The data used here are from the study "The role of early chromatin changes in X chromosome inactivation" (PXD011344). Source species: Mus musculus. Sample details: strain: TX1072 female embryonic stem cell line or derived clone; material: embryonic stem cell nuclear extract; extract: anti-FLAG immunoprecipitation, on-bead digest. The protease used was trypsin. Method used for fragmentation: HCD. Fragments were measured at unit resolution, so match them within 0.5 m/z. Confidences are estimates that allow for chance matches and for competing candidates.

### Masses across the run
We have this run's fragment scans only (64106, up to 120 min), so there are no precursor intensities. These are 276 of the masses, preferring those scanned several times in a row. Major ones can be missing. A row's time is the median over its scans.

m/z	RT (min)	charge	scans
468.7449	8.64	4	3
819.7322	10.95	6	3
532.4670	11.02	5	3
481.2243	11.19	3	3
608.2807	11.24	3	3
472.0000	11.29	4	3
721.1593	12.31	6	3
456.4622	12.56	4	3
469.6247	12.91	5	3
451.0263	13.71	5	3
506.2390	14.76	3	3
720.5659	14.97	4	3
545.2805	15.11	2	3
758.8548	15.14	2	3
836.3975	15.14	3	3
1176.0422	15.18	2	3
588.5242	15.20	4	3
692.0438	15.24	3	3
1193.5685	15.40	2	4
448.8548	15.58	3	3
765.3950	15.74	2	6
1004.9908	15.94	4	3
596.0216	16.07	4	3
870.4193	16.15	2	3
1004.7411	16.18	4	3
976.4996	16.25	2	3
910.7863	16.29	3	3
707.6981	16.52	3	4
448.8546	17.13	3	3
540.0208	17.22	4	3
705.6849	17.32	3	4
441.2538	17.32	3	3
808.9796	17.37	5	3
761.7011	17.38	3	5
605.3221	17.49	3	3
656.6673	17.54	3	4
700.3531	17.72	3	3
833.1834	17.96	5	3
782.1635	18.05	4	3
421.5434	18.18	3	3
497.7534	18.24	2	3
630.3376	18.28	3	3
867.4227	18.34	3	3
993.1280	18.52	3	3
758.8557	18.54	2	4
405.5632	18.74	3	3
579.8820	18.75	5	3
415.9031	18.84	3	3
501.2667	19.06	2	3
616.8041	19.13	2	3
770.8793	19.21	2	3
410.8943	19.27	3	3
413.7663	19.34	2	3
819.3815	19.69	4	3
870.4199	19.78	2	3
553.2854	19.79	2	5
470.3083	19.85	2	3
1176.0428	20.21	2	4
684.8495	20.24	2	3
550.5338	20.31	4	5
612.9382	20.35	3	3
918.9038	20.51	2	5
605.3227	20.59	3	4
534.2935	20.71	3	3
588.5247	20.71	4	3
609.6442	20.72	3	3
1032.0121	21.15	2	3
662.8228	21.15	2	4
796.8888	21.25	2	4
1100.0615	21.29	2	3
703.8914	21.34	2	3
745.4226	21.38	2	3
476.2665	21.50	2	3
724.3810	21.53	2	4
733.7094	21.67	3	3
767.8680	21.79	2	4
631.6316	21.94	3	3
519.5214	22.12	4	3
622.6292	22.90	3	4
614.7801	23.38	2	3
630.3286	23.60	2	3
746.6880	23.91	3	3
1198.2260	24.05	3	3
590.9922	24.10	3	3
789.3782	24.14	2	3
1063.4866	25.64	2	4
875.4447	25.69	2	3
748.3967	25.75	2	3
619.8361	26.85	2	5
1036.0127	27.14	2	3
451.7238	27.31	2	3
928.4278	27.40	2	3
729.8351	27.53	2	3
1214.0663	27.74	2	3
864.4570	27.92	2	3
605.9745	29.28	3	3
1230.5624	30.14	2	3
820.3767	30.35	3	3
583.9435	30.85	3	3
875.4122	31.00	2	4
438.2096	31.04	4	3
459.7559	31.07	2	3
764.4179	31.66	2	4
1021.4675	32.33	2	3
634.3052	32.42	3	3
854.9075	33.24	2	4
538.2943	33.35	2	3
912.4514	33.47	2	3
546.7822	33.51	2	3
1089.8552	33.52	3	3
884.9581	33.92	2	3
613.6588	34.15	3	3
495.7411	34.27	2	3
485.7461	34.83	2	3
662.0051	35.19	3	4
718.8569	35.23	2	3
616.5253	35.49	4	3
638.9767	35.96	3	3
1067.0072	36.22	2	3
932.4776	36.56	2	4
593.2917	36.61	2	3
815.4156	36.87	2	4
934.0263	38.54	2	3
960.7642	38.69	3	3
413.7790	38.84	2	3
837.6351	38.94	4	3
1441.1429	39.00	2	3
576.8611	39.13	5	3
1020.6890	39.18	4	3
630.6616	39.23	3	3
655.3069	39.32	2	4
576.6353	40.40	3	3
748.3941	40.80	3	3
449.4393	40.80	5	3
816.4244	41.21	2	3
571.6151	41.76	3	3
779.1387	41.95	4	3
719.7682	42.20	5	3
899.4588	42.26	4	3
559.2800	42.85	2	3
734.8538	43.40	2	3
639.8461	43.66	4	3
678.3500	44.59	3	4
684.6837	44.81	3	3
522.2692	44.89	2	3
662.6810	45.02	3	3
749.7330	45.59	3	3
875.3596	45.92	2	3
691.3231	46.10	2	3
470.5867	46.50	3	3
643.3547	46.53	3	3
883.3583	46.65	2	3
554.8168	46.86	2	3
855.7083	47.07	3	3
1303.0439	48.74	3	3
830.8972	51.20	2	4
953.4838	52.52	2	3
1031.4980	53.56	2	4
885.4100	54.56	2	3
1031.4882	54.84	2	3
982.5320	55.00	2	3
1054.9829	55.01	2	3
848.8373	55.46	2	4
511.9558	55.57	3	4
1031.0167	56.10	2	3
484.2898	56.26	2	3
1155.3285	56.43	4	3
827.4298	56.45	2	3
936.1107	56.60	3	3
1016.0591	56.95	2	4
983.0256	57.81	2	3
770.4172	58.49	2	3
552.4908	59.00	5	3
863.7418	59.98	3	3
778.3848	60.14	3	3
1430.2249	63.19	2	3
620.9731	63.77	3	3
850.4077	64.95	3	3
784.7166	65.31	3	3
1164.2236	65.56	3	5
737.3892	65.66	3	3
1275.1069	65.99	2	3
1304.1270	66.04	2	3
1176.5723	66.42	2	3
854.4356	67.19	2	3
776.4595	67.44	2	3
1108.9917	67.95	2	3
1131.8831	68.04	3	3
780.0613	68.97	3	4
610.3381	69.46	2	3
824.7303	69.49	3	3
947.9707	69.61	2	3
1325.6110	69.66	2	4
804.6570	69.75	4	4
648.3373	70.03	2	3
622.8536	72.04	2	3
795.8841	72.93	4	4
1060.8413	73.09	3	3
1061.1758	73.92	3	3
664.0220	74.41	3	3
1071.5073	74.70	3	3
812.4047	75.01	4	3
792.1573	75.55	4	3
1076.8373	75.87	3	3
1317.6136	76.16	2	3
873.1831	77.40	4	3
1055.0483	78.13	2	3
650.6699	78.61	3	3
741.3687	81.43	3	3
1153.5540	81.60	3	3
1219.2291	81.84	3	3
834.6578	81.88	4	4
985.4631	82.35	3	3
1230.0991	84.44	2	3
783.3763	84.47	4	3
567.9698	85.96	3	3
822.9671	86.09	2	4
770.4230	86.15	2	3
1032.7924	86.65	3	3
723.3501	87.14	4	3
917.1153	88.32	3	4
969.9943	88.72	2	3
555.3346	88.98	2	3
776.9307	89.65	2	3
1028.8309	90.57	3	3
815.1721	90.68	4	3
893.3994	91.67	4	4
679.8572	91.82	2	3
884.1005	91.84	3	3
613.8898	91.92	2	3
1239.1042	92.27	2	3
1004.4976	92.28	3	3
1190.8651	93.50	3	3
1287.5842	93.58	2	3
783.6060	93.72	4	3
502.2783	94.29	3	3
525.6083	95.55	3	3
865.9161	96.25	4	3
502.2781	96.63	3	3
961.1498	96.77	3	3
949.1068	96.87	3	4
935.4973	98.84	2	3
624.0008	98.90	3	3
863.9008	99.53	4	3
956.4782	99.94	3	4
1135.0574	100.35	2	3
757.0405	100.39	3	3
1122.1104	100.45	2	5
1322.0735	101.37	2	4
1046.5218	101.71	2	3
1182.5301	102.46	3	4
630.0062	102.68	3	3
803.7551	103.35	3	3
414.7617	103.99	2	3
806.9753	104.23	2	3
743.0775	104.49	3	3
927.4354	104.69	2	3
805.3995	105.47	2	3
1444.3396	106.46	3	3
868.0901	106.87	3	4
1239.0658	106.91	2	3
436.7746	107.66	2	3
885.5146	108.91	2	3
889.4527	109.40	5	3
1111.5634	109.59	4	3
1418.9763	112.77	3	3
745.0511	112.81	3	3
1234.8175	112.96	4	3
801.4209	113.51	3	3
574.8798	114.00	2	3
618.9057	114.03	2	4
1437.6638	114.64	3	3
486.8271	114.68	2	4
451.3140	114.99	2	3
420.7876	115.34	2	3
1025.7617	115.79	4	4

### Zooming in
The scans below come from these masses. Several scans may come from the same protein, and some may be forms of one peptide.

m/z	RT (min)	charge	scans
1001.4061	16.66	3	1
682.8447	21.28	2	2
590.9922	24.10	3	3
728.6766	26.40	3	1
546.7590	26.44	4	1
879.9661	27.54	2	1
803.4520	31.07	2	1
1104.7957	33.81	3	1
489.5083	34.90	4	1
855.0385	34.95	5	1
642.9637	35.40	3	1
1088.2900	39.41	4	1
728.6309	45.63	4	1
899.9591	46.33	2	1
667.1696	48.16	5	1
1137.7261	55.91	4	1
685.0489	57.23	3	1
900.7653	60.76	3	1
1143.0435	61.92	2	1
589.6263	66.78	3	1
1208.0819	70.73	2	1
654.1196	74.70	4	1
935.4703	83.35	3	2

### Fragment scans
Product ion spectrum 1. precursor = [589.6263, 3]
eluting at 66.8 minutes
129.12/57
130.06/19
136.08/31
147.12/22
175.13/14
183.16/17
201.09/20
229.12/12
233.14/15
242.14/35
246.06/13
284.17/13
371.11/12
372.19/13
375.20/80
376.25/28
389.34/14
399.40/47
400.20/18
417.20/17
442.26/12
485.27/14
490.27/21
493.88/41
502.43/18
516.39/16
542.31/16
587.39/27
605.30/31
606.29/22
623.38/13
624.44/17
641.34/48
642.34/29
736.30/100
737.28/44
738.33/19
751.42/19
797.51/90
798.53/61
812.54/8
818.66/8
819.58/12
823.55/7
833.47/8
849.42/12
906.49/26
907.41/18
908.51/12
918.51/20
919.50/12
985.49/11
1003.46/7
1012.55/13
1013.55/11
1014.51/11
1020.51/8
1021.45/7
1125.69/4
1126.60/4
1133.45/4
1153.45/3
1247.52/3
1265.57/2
Sequence: IKFINMNGLMDDPMK (high)
Source protein: Nuclear receptor corepressor 2 (Ncor2, Q9WU42)
Peak labels: y1 (147.12); y3 (375.20); y4 (490.27); y5 (605.30); y6 (736.30); y7 (849.42); y8 (906.49); y9 (1020.51); y11 (1265.57); b2 (242.14); b3 (389.34); b4 (502.43); b8 (918.51); b9++ (516.39); y1-H2O (129.12); y9-NH3 (1003.46); y10-H2O (1133.45); y11-H2O (1247.52); y11-H2O++ (624.44); b3-NH3 (372.19); b4-NH3 (485.27); y3 13C (376.25); y6 13C (737.28); y8 13C (907.41); b8 13C (919.50)

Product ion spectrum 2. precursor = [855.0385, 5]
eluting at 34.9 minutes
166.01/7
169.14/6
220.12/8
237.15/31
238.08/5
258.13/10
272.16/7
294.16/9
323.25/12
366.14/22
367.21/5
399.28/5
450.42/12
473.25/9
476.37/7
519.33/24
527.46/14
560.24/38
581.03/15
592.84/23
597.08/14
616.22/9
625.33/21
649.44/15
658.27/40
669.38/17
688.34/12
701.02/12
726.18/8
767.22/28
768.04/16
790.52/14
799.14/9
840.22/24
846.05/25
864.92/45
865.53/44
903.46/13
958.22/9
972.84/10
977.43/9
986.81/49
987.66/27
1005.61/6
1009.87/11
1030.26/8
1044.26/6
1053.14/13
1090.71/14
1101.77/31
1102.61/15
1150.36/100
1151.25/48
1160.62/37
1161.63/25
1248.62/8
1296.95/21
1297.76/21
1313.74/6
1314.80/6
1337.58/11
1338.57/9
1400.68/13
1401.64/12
Sequence: VHEPPREDTVPPKPVPPVPPPTQHLQPEGDVSQQSGGSPR selected as M+1 (medium)
Source protein: Nuclear receptor corepressor 2 (Ncor2, Q9WU42), if the peptide is right
Peak labels: y2 (272.16); y5 (473.25); y7 (688.34); y9 (903.46); y14 (1400.68); y14++ (701.02); y20++ (1053.14); y21++ (1101.77); y22++ (1150.36); y22+++ (767.22); y25+++ (864.92); y28+++ (972.84); b2 (237.15); b3 (366.14); b10 (1160.62); b10++ (581.03); b14++ (790.52); b15++ (840.22); b18++ (986.81); y4-NH3 (399.28); b2-NH3 (220.12); b12-NH3 (1337.58); y6 or b5 (560.24); b3 13C (367.21); b10 13C (1161.63); b12-NH3 13C (1338.57); y14 13C (1401.64)

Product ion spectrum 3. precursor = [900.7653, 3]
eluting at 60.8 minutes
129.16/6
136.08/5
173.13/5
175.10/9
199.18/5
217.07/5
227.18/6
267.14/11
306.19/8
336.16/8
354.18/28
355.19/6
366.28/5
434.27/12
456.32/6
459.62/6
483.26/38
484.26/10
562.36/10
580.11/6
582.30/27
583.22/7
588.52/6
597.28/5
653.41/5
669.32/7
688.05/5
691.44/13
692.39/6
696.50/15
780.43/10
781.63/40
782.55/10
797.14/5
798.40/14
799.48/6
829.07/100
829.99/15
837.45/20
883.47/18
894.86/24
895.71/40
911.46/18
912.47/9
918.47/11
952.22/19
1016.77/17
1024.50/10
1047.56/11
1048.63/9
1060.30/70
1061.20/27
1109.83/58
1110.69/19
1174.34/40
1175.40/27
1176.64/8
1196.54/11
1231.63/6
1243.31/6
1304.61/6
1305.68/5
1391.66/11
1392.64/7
Sequence: SEHEVSEIIDGLSEQENLEKQMR (high)
Source protein: Nuclear receptor corepressor 2 (Ncor2, Q9WU42)
Peak labels: y1 (175.10); y2 (306.19); y3 (434.27); y4 (562.36); y5 (691.44); y7 (918.47); y8 (1047.56); y9++ (588.52); y10 (1304.61); y11 (1391.66); y11++ (696.50); y13++ (781.63); y15++ (895.71); y16++ (952.22); y17++ (1016.77); y18++ (1060.30); y19++ (1109.83); y20++ (1174.34); y21+++ (829.07); b2 (217.07); b3 (354.18); b4 (483.26); b5 (582.30); b6 (669.32); b7 (798.40); b8 (911.46); b8++ (456.32); b9 (1024.50); b11 (1196.54); b2-H2O (199.18); b3-H2O (336.16); b7-H2O (780.43); p-H2O+++ (894.86); b3 13C (355.19); b4 13C (484.26); b5 13C (583.22); y5 13C (692.39); b7 13C (799.48); b8 13C (912.47); y8 13C (1048.63); y10 13C (1305.68); y11 13C (1392.64)

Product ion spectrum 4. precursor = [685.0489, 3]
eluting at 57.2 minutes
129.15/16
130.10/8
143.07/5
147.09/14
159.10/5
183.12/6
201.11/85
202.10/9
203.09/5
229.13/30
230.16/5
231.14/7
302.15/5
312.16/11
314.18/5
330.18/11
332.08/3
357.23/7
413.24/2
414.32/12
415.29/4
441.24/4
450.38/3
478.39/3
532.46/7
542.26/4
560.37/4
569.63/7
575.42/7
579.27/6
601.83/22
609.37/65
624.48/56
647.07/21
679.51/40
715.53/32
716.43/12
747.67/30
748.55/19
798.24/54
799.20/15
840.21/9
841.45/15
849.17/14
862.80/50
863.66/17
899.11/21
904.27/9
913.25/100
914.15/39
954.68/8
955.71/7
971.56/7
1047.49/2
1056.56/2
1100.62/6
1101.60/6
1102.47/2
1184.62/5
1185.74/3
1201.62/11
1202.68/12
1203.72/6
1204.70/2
Sequence: DLTETYKPRPLDPLGPLK (high)
Source protein: Nuclear receptor corepressor 2 (Ncor2, Q9WU42)
Peak labels: y1 (147.09); y3 (357.23); y4 (414.32); y6 (624.48); y11 (1202.68); y13++ (747.67); y14++ (798.24); y15++ (862.80); y16++ (913.25); y16+++ (609.37); y17+++ (647.07); b2 (229.13); b3 (330.18); b5 (560.37); b10 (1201.62); b12++ (715.53); b15++ (849.17); y1-H2O (129.15); y16-H2O++ (904.27); b3-H2O (312.16); b4-H2O (441.24); b5-H2O (542.26); b10-NH3 (1184.62); b15-H2O++ (840.21); a2 (201.11); a3 (302.15); y4 13C (415.29); y11 13C (1203.72)

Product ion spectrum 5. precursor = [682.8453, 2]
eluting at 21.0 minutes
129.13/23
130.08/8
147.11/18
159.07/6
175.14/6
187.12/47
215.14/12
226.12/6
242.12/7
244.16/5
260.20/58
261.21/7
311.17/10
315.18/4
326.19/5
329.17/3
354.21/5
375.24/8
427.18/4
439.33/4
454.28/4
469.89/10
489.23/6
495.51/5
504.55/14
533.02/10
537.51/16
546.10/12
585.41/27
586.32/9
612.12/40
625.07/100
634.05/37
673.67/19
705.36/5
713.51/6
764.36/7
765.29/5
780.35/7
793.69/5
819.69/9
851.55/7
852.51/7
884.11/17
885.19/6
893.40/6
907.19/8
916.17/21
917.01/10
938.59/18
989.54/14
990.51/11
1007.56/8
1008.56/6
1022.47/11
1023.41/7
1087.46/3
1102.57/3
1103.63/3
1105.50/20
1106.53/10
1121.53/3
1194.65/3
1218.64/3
Sequence: AST[+79.9663]SPQKPLDLK (medium) / AS[+79.9663]TSPQKPLDLK (very low) / ASTS[+79.9663]PQKPLDLK (very low)
Source protein: Nuclear receptor corepressor 2 (Ncor2, Q9WU42)
Peak labels for the first candidate: y1 (147.11); y2 (260.20); y3 (375.24); y5 (585.41); y6 (713.51); y8 (938.59); y8++ (469.89); b2 (159.07); b4 (427.18); b7 (780.35); b9 (990.51); b10 (1105.50); b11 (1218.64); y1-H2O (129.13); b3-H3PO4 (242.12); b4-H3PO4 (329.17); b10-H2O (1087.46); b10-H3PO4++ or y9-H2O++ (504.55); b10-H3PO4 or y9-H2O (1007.56); p-H3PO4++ (634.05); p-H2O++ (673.67); y5 13C (586.32); b10 13C (1106.53)

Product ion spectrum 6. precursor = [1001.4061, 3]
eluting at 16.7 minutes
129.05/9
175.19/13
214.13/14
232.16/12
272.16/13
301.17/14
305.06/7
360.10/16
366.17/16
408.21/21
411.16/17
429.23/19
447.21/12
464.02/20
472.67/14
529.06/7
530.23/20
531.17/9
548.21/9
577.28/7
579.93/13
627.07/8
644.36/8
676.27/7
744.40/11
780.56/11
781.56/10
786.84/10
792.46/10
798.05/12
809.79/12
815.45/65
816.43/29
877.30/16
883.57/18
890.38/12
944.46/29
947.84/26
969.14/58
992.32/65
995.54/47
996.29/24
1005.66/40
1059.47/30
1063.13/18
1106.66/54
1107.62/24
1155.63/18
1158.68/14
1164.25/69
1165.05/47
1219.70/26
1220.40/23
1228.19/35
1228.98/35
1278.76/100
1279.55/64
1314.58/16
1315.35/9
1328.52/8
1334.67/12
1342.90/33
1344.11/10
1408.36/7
Sequence: GSSSGATQDSDSSATCSADEVDEPEGGDKGR (high)
Source protein: Nuclear receptor corepressor 2 (Ncor2, Q9WU42)
Peak labels: y1 (175.19); y3 (360.10); y8 (815.45); y8++ (408.21); y9 (944.46); y9++ (472.67); y10 (1059.47); y11 (1158.68); y11++ (579.93); y12++ (644.36); y20++ (1005.66); y21++ (1063.13); y22++ (1106.66); y23++ (1164.25); y24++ (1228.19); y25++ (1278.76); y27++ (1342.90); b6 (447.21); b7 (548.21); b8 (676.27); b4-H2O (301.17); b6-H2O (429.23); b14-H2O (1220.40); b3-H2O or y2-H2O (214.13); y2 or b3 (232.16); b7-H2O or y10++ (530.23); p-H2O+++ (995.54); y8 13C (816.43)

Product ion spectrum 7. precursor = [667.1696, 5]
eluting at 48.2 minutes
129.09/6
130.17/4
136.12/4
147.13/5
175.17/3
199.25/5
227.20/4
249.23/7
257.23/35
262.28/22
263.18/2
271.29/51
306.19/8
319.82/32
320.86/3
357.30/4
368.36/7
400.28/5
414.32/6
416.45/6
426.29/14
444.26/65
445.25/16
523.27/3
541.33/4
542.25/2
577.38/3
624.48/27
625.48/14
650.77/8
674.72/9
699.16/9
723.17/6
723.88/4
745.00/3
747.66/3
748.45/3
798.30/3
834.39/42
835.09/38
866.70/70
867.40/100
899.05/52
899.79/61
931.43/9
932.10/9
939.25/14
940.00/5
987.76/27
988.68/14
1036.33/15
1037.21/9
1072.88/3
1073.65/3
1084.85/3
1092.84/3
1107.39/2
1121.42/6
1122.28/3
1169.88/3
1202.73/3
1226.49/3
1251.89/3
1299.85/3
Compared with scan 4, the neutral mass is about 1278.69 Da heavier. Shared peaks include that scan's y1, y3, y4, y6, y11 and y13++.
Sequence: REGTPPPPPPPRDLTETYKPRPLDPLGPLK (fairly high)
Source protein: Nuclear receptor corepressor 2 (Ncor2, Q9WU42)
Peak labels: y1 (147.13); y3 (357.30); y4 (414.32); y6 (624.48); y11 (1202.73); y13++ (747.66); y22+++ (834.39); y23+++ (866.70); y24+++ (899.05); b4 (444.26); b5 (541.33); b5++ (271.29); b6++ (319.82); b7++ (368.36); b4-H2O (426.29); b5-H2O (523.27); b5-H2O++ (262.28); y25+++ or y9-H2O (931.43); Y immonium (136.12); b4 13C (445.25); y6 13C (625.48)

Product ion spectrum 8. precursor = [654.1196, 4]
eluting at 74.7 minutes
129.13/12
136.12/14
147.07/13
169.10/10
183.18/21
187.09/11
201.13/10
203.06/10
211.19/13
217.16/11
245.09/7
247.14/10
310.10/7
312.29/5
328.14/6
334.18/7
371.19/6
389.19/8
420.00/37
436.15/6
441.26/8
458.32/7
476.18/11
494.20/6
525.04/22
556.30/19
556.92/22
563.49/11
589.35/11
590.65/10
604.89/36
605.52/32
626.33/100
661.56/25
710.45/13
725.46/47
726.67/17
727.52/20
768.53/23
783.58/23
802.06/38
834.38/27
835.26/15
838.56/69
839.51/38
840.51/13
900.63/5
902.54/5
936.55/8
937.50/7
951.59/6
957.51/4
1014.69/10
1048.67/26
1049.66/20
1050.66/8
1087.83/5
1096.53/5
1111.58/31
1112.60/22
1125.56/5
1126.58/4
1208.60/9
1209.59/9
Sequence: LPTEPPRWSSGLPFPIPPREVIK (high)
Source protein: Nuclear receptor corepressor 2 (Ncor2, Q9WU42)
Peak labels: y1 (147.07); y6++ (371.19); y7 (838.56); y7++ (420.00); y8 (951.59); y9 (1048.67); y9++ (525.04); y19+++ (725.46); y21+++ (802.06); y22+++ (834.38); b2 (211.19); b3 (312.29); b4 (441.26); b11 (1208.60); b11++ (604.89); b12++ (661.56); b14++ (783.58); y1-H2O (129.13); a2 (183.18); y7 13C (839.51); y9 13C (1049.66); b11 13C (1209.59)

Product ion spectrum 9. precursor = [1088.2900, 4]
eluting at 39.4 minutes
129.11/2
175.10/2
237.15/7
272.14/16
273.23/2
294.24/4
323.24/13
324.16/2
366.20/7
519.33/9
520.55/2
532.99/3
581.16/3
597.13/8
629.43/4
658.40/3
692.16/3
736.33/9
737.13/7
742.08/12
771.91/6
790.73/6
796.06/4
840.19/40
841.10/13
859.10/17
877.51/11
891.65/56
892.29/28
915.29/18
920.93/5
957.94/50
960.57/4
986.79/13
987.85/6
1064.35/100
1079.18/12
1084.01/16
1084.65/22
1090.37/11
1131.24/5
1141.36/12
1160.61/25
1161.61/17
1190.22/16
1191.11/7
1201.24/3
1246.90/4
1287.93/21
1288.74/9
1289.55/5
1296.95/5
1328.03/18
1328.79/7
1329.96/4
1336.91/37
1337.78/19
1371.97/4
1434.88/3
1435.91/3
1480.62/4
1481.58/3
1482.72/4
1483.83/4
Sequence: VHEPPREDTVPPKPVPPVPPPTQHLQPEGDVSQQSGGS[+79.9663]PR (medium) / VHEPPREDTVPPKPVPPVPPPTQHLQPEGDVSQQS[+79.9663]GGSPR (very low)
Source protein: Nuclear receptor corepressor 2 (Ncor2, Q9WU42)
Peak labels for the first candidate: y1 (175.10); y2 (272.14); y14 (1480.62); y22++ (1190.22); y25++ (1336.91); y25+++ (891.65); y27++ (1434.88); b2 (237.15); b3 (366.20); b8 (960.57); b10 (1160.61); b11++ (629.43); b13 (1482.72); b13++ (742.08); b15++ (840.19); b18++ (986.79); b23++ (1246.90); b24+++ (877.51); b26+++ (957.94); b30+++ (1090.37); y24+++ or y25-H3PO4+++ (859.10); y21++ or y22-H3PO4++ (1141.36); y25-H3PO4++ or y24++ (1287.93); b10 13C (1161.61); y14 13C (1481.58); b13 13C (1483.83)

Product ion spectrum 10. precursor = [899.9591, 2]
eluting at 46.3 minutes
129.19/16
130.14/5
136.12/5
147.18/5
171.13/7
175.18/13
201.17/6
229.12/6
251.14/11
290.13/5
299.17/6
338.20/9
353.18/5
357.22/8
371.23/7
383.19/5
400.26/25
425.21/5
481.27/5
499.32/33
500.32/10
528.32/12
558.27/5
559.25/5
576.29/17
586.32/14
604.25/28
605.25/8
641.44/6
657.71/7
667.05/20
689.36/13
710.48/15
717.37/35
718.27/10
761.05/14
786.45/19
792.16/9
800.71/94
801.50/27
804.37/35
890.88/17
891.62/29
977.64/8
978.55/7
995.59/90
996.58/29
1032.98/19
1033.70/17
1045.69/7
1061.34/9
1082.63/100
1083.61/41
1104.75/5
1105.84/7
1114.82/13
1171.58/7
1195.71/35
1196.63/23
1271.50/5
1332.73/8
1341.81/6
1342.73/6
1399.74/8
Sequence: DYTSHLSPGSIIQPQR (high)
Source protein: Nuclear receptor corepressor 2 (Ncor2, Q9WU42)
Peak labels: y1 (175.18); y3 (400.26); y4 (528.32); y5 (641.44); y9 (995.59); y10 (1082.63); y11 (1195.71); y12 (1332.73); y12++ (667.05); y13++ (710.48); y14++ (761.05); b5 (604.25); b6 (717.37); b7 (804.37); b13 (1399.74); y3-NH3 (383.19); y9-H2O (977.64); b5-H2O (586.32); b7-H2O (786.45); a2 (251.14); a5 (576.29); a6 (689.36); p-H2O++ (890.88); Y immonium (136.12); b5 13C (605.25); b6 13C (718.27); y9 13C (996.58); y10 13C (1083.61); y11 13C (1196.63)

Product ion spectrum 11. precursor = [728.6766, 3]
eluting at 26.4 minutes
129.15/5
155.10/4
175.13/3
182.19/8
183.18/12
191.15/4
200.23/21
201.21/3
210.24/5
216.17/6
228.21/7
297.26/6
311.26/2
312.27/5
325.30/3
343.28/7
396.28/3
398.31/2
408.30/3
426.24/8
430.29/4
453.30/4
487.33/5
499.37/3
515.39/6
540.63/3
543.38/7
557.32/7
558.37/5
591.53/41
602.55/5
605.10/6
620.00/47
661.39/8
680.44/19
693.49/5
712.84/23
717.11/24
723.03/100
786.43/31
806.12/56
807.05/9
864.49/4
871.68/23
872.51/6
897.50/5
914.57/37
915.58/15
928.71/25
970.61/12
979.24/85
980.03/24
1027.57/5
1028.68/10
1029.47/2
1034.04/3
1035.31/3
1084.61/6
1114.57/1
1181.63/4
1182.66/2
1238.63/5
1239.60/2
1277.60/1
Sequence: QVTNMWSEQERDTFREK (high)
Source protein: Nuclear receptor corepressor 2 (Ncor2, Q9WU42)
Peak labels: y5 (680.44); y9++ (605.10); y11++ (712.84); y12++ (806.12); y13++ (871.68); y14++ (928.71); y15++ (979.24); y16++ (1028.68); b2 (228.21); y1-H2O (129.15); b3-H2O (311.26); b4-NH3 (426.24); b5-NH3 (557.32); a2 (200.23); p-H2O+++ (723.03)

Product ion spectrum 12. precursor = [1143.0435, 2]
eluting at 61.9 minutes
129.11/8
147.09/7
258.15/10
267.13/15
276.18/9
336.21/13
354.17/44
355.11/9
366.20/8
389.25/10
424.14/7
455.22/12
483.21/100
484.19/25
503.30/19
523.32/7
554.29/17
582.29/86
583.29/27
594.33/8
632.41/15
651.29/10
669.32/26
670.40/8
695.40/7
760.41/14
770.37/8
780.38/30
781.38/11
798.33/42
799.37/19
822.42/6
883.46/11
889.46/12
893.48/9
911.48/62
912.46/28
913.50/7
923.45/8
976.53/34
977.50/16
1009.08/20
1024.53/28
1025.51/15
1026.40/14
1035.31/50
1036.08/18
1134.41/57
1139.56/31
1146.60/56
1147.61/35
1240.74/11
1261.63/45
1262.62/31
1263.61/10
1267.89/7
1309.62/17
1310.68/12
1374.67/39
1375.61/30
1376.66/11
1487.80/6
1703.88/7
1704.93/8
Relative to scan 3, the neutral mass is about 415.20 Da lighter. The peaks in common include that scan's b3, b4, b5, b6, b7, b8 and b9. Shifted by that mass: that scan's y4 to 147.09 (y1 here), y5 to 276.18 (y2 here), y7 to 503.30 (y4 here), y8 to 632.41 (y5 here), y10 to 889.46 (y7 here).
Sequence: SEHEVSEIIDGLSEQENLEK (high)
Source protein: Nuclear receptor corepressor 2 (Ncor2, Q9WU42)
Peak labels: y1 (147.09); y2 (276.18); y3 (389.25); y4 (503.30); y5 (632.41); y6 (760.41); y7 (889.46); y8 (976.53); y10 (1146.60); y11 (1261.63); y12 (1374.67); y13 (1487.80); y15 (1703.88); y18++ (1035.31); b3 (354.17); b4 (483.21); b5 (582.29); b6 (669.32); b7 (798.33); b8 (911.48); b9 (1024.53); b10 (1139.56); b12 (1309.62); y1-H2O (129.11); y2-H2O (258.15); b3-H2O (336.21); b6-H2O (651.29); b7-H2O (780.38); b8-H2O (893.48); a4 (455.22); a5 (554.29); a7 (770.37); a8 (883.46); p-H2O++ (1134.41); b3 13C (355.11); b4 13C (484.19); b5 13C (583.29); b6 13C (670.40); b7-H2O 13C (781.38); b7 13C (799.37); b8 13C (912.46); y8 13C (977.50); b9 13C (1025.51); y10 13C (1147.61); y11 13C (1262.62); b12 13C (1310.68); y12 13C (1375.61); y15 13C (1704.93)

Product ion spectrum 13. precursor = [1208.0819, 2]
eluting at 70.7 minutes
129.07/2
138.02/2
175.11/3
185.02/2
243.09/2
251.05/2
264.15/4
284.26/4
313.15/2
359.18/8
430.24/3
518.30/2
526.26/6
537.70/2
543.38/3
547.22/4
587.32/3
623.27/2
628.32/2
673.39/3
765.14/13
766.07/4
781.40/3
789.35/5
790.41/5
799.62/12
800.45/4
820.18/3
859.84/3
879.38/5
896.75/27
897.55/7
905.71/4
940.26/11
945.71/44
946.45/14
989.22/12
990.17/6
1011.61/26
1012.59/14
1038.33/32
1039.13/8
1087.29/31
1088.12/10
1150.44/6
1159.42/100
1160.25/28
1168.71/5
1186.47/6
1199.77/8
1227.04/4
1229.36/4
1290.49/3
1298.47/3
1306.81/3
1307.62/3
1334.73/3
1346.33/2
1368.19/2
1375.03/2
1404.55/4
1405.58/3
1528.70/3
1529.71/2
Sequence: LEPVSPPS[+79.9663]PPHADPELELAPSR (fairly high)
Source protein: Nuclear receptor corepressor 2 (Ncor2, Q9WU42)
Peak labels: y1 (175.11); y3 (359.18); y4 (430.24); y5 (543.38); y9 (1011.61); y12 (1334.73); y14 (1528.70); y14++ (765.14); y17++ (945.71); y18++ (989.22); y20++ (1087.29); b2 (243.09); b6 (623.27); b13 (1404.55); y15-H3PO4++ (799.62); y18-H3PO4++ (940.26); b8-H3PO4 (789.35); b13-H3PO4 (1306.81); y16++ or y17-H3PO4++ (896.75); y19++ or y20-H3PO4++ (1038.33); p-H3PO4++ (1159.42); y9 13C (1012.59); b13-H3PO4 13C (1307.62); b13 13C (1405.58); y14 13C (1529.71)

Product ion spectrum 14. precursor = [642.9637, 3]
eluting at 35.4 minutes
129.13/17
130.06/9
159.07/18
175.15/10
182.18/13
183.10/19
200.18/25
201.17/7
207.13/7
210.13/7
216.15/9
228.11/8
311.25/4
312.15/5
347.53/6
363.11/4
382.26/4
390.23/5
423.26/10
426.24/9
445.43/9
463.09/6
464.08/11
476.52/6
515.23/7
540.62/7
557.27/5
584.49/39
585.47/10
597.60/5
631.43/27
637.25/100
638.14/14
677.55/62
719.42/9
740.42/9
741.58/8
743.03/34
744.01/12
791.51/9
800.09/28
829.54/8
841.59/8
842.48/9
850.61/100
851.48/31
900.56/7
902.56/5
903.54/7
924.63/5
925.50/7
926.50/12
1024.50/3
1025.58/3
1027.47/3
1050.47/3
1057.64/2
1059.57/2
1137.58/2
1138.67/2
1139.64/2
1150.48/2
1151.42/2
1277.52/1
Relative to scan 11, the neutral mass is about 257.14 Da lighter. The peaks in common include that scan's b2. Moved by the same mass, divided by the ion's charge: scan 11's y5 to 423.26 (y3 here), y9++ to 476.52 (y7++ here), y11++ to 584.49 (y9++ here), y12++ to 677.55 (y10++ here), y13++ to 743.03 (y11++ here).
Sequence: QVTNMWSEQERDTFR (high)
Source protein: Nuclear receptor corepressor 2 (Ncor2, Q9WU42)
Peak labels: y1 (175.15); y3 (423.26); y7++ (476.52); y8++ (540.62); y9++ (584.49); y10++ (677.55); y11++ (743.03); y12++ (800.09); y13++ (850.61); b2 (228.11); y9-NH3 (1150.48); y13-H2O++ (841.59); b2-H2O (210.13); b3-H2O (311.25); b4-NH3 (426.24); b5-NH3 (557.27); a2 (200.18); p-H2O+++ (637.25); W immonium (159.07); y9-NH3 13C (1151.42)

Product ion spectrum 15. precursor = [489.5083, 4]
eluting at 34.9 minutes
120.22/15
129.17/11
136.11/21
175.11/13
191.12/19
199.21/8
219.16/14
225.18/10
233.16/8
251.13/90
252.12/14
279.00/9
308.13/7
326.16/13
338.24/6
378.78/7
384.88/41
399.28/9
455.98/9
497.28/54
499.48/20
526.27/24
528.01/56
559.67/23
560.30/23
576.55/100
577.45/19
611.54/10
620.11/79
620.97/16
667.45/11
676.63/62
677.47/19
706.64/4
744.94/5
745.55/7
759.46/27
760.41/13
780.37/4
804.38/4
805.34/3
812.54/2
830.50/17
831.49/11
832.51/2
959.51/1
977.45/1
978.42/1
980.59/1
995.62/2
Against scan 10, this peptide measures about 156.10 Da heavier. Recurring here: scan 10's b7 and y1. Shifted by that mass, divided by the ion's charge: scan 10's y12++ to 744.94 (y13++ here).
Sequence: DYTSHLSPGSIIQPQRR (high)
Source protein: Nuclear receptor corepressor 2 (Ncor2, Q9WU42)
Peak labels: y1 (175.11); y6++ (399.28); y7++ (455.98); y8++ (499.48); y9++ (528.01); y10++ (576.55); y10+++ (384.88); y11++ (620.11); y12++ (676.63); y13++ (744.94); y13+++ (497.28); y14+++ (526.27); y15+++ (559.67); b2 (279.00); b7 (804.38); y6-NH3 (780.37); a2 (251.13); y5-NH3 or y12-H2O++ (667.45); Y immonium (136.11)

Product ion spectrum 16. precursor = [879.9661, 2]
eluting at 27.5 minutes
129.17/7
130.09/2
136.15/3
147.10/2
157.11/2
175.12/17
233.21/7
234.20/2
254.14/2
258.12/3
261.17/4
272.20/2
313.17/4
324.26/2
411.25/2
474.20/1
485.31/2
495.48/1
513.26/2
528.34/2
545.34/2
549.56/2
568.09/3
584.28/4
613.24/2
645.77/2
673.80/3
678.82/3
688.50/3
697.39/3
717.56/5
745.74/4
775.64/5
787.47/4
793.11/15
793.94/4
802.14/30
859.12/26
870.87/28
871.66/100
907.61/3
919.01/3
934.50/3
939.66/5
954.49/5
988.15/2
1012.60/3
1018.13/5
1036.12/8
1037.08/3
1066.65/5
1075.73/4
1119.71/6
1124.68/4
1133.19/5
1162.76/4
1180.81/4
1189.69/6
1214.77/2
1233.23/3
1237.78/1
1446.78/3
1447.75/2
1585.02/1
Sequence: RRPSLLSEFQPGSER (high)
Source protein: Nuclear receptor corepressor 2 (Ncor2, Q9WU42)
Peak labels: y1 (175.12); y5 (545.34); y13 (1446.78); y14++ (802.14); b2 (313.17); b8 (939.66); b10 (1214.77); y1-H2O (157.11); a1 (129.17); b14++ or y14-H2O++ (793.11); p-H2O++ (870.87); y13 13C (1447.75)

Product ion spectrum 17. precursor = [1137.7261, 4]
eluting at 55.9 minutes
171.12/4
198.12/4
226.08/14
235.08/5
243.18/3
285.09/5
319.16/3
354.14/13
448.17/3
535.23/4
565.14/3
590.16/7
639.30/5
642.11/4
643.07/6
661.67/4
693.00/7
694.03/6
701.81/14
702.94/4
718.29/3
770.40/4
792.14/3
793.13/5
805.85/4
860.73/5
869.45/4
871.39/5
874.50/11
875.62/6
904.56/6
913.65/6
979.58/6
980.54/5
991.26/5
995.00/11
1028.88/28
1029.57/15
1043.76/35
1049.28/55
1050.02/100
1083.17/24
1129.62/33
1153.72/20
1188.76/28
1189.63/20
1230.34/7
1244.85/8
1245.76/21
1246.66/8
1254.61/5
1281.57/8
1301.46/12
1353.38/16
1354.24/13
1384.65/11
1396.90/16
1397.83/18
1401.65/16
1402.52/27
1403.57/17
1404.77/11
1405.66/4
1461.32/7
Sequence: SM[+15.9949]ANEANHEETATPQQSSELASMEMNESSRWTEEEMETAK selected as M+1 (low) / SM[+15.9949]ANEANHEETATPQQ[+0.9840]SSELASMEMNESSRWTEEEMETAK (very low) / SM[+15.9949]ANEANHEETATPQ[+0.9840]QSSELASMEMNESSRWTEEEMETAK (very low) / SM[+15.9949]ANEANHEETATPQQSSELASMEMN[+0.9840]ESSRWTEEEMETAK (very low)
Source protein: Nuclear receptor corepressor 2 (Ncor2, Q9WU42), if the peptide is right
Peak labels for the first candidate: y3 (319.16); y4 (448.17); y16++ (979.58); y20++ (1188.76); y23++ (1353.38); y24++ (1396.90); y27+++ (1049.28); y28+++ (1083.17); b2 (235.08); b8 (871.39); b10 (1129.62); b10++ (565.14); b11 (1230.34); b12 (1301.46); b13 (1402.52); b13++ (701.81); b13-H2O (1384.65); y17++ or y27-NH3+++ (1043.76); b13 13C (1403.57)

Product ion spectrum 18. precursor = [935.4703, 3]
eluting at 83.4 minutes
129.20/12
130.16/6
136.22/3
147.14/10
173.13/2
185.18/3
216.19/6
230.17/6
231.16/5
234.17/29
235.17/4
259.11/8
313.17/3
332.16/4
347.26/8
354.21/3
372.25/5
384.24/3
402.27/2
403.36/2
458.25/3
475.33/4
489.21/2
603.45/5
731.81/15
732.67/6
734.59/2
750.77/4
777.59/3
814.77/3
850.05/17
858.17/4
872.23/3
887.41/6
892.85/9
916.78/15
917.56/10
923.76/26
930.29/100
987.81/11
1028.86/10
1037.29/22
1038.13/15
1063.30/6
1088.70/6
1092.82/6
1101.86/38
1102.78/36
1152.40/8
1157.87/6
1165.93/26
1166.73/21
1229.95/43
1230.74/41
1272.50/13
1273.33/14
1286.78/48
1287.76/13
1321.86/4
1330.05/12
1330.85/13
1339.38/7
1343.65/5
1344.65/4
Sequence: EELIQNMDRVDREITMVEQQISK (high)
Source protein: Nuclear receptor corepressor 2 (Ncor2, Q9WU42)
Peak labels: y1 (147.14); y2 (234.17); y3 (347.26); y4 (475.33); y5 (603.45); y15++ (916.78); y22+++ (892.85); b2 (259.11); b3 (372.25); b11 (1343.65); b16++ (987.81); b17++ (1037.29); b18++ (1101.86); b19++ (1165.93); b20++ (1229.95); y1-H2O (129.20); y2-H2O (216.19); y4-NH3 (458.25); b3-H2O (354.21); y12++ or y18+++ (731.81); b11 13C (1344.65)

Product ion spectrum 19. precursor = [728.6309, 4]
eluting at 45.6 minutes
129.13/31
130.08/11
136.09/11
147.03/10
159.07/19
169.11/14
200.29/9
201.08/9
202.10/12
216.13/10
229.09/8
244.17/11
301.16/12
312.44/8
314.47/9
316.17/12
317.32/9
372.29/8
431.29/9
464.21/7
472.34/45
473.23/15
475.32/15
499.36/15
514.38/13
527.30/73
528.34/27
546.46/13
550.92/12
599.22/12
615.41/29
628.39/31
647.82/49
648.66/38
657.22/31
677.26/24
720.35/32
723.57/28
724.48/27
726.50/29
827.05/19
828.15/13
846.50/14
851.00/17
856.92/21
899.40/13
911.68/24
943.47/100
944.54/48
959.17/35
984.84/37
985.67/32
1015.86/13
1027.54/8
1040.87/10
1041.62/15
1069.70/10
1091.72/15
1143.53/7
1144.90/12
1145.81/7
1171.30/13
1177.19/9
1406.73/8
Sequence: SRSPVPPAEKEAEKPAFFPAFPTEGPK (fairly high)
Source protein: Nuclear receptor corepressor 2 (Ncor2, Q9WU42)
Peak labels: y1 (147.03); y3 (301.16); y6 (628.39); y8 (846.50); y9 (943.47); y9++ (472.34); y21++ (1144.90); b5 (527.30); b17++ (911.68); b18++ (984.84); b18+++ (657.22); y1-H2O (129.13); a2 (216.13); a5 (499.36); y2 or b2 (244.17); b5 13C (528.34); y9 13C (944.54)

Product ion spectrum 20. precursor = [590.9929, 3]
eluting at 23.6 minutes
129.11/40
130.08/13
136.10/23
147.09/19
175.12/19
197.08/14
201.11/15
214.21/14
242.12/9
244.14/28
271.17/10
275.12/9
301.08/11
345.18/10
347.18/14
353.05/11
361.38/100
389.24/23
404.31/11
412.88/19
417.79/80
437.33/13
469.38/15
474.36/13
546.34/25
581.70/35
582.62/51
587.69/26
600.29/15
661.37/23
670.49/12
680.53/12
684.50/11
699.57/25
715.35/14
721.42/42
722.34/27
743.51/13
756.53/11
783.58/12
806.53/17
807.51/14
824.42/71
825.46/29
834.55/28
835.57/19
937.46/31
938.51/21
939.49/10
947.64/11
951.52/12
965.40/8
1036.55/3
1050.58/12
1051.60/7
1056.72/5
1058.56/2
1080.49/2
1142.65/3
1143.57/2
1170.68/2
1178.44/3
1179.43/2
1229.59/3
Sequence: HRSIVQIIYDENRK (low) / HRSLVQIIYDENRK (low)
Source protein: Nuclear receptor corepressor 2 (Ncor2, Q9WU42) (or a close relative)
Peak labels for the first candidate: y1 (147.09); y4 (546.34); y5 (661.37); y6 (824.42); y6++ (412.88); y7 (937.46); y7++ (469.38); y8 (1050.58); b6 (721.42); b6++ (361.38); b7 (834.55); b7++ (417.79); b8 (947.64); b8++ (474.36); y1-H2O (129.11); Y immonium (136.10); y6 13C (825.46); b7 13C (835.57); y7 13C (938.51); y8 13C (1051.60)

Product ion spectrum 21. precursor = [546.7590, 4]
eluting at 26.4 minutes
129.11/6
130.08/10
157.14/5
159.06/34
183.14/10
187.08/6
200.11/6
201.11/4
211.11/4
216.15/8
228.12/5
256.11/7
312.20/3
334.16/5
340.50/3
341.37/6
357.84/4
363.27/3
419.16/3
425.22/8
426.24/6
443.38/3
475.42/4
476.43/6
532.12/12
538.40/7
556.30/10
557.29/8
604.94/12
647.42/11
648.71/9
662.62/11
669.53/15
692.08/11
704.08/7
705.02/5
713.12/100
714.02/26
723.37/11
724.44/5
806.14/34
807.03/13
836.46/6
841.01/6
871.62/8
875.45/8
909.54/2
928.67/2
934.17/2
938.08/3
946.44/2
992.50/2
Same neutral mass as scan 11, in a different charge state and at about the same time. Shared peaks include that scan's b2, y9++, y11++, y12++, y13++ and y14++.
Sequence: QVTNMWSEQERDTFREK (high)
Source protein: Nuclear receptor corepressor 2 (Ncor2, Q9WU42)
Peak labels: y7++ (476.43); y9++ (604.94); y10++ (669.53); y11++ (713.12); y12++ (806.14); y13++ (871.62); y14++ (928.67); b2 (228.12); b4 (443.38); y1-H2O (129.11); y1-NH3 (130.08); b2-NH3 (211.11); b3-NH3 (312.20); b4-H2O (425.22); b5-H2O (556.30); a2 (200.11); W immonium (159.06)

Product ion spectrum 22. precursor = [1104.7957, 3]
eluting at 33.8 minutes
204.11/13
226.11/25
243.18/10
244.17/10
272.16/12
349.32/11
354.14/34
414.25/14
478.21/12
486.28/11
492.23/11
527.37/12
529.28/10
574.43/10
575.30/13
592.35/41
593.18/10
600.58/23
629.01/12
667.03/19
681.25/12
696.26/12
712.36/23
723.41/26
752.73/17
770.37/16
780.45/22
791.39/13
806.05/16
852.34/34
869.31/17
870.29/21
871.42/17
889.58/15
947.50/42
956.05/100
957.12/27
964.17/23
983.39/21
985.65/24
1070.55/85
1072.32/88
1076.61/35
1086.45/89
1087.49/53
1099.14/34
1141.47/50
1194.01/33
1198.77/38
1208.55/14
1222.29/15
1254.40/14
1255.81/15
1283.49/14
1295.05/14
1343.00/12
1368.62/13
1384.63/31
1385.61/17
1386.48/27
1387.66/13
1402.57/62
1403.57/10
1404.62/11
Sequence: SM[+15.9949]ANEANHEETATPQQSSELASMEMNESSR (fairly high)
Source protein: Nuclear receptor corepressor 2 (Ncor2, Q9WU42)
Peak labels: y3 (349.32); y4 (478.21); y5 (592.35); y6 (723.41); y7 (852.34); y8 (983.39); y9 (1070.55); y10 (1141.47); y11 (1254.40); y17++ (956.05); b13 (1402.57); b20++ (1086.45); y5-NH3 (575.30); b12-H2O (1283.49); b13-H2O (1384.63); p-H2O+++ (1099.14); y5 13C (593.18); b13 13C (1403.57)

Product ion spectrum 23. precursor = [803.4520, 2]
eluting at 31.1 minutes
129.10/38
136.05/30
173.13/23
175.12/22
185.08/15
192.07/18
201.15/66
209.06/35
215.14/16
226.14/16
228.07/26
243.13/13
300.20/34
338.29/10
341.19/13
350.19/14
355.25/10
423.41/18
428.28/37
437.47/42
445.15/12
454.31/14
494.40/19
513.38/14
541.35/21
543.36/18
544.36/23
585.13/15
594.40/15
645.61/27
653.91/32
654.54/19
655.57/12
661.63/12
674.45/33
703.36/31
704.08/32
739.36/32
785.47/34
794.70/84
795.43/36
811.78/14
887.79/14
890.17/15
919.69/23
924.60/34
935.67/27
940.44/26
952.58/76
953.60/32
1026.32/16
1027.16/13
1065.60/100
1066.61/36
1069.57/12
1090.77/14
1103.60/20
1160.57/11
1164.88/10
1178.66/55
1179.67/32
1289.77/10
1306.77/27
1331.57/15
Sequence: SIVQIIYDENRKK (low) / SLVQIIYDENRKK (low)
Source protein: Nuclear receptor corepressor 2 (Ncor2, Q9WU42) (or a close relative)
Peak labels for the first candidate: y5 (674.45); y7 (952.58); y8 (1065.60); y9 (1178.66); y10 (1306.77); y10++ (653.91); y11++ (703.36); b2 (201.15); b3 (300.20); b4 (428.28); b5 (541.35); b6 (654.54); y1-H2O (129.10); a2 (173.13); a5 (513.38); p-H2O++ (794.70); p-NH3++ (795.43); Y immonium (136.05); y7 13C (953.60); y8 13C (1066.61); y9 13C (1179.67)

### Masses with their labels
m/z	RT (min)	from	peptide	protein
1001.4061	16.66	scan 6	GSSSGATQDSDSSATCSADEVDEPEGGDKGR	Ncor2
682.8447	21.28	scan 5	AST[+79.9663]SPQKPLDLK (site uncertain)	Ncor2
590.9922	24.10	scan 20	HRSIVQIIYDENRK (I or L uncertain)	Ncor2 (or a close relative)
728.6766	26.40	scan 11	QVTNMWSEQERDTFREK	Ncor2
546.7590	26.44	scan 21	QVTNMWSEQERDTFREK	Ncor2
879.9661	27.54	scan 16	RRPSLLSEFQPGSER	Ncor2
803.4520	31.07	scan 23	SIVQIIYDENRKK (I or L uncertain)	Ncor2 (or a close relative)
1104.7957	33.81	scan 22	SM[+15.9949]ANEANHEETATPQQSSELASMEMNESSR	Ncor2
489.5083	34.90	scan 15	DYTSHLSPGSIIQPQRR	Ncor2
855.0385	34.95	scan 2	VHEPPREDTVPPKPVPPVPPPTQHLQPEGDVSQQSGGSPR selected as M+1 (uncertain)	Ncor2, if the peptide is right
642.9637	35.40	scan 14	QVTNMWSEQERDTFR	Ncor2
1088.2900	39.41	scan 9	VHEPPREDTVPPKPVPPVPPPTQHLQPEGDVSQQSGGS[+79.9663]PR (site uncertain)	Ncor2
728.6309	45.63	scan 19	SRSPVPPAEKEAEKPAFFPAFPTEGPK	Ncor2
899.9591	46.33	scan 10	DYTSHLSPGSIIQPQR	Ncor2
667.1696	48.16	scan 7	REGTPPPPPPPRDLTETYKPRPLDPLGPLK	Ncor2
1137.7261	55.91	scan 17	SM[+15.9949]ANEANHEETATPQQSSELASMEMNESSRWTEEEMETAK selected as M+1 (only a guess)	Ncor2, if the peptide is right
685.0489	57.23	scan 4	DLTETYKPRPLDPLGPLK	Ncor2
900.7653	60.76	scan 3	SEHEVSEIIDGLSEQENLEKQMR	Ncor2
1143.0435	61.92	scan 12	SEHEVSEIIDGLSEQENLEK	Ncor2
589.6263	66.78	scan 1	IKFINMNGLMDDPMK	Ncor2
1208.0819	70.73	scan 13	LEPVSPPS[+79.9663]PPHADPELELAPSR	Ncor2
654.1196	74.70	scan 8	LPTEPPRWSSGLPFPIPPREVIK	Ncor2
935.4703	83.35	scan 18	EELIQNMDRVDREITMVEQQISK	Ncor2

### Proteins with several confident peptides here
- Scans 1, 3, 4, 5, 6, 7, 8, 9, 10, 11, 12, 13, 14, 15, 16, 18, 19, 20, 21, 22 and 23: 20 peptides of Nuclear receptor corepressor 2 (Ncor2, Q9WU42). These scans cover residues 48-78, 145-166, 170-192, 223-237, 368-390, 407-421, 427-443, 581-610, 905-935, 952-963, 979-1018, 1021-1070 and 1347-1376 of its 2472 residues. 2 of the peptides could also come from a close relative. Scans 2 and 17 may belong here too.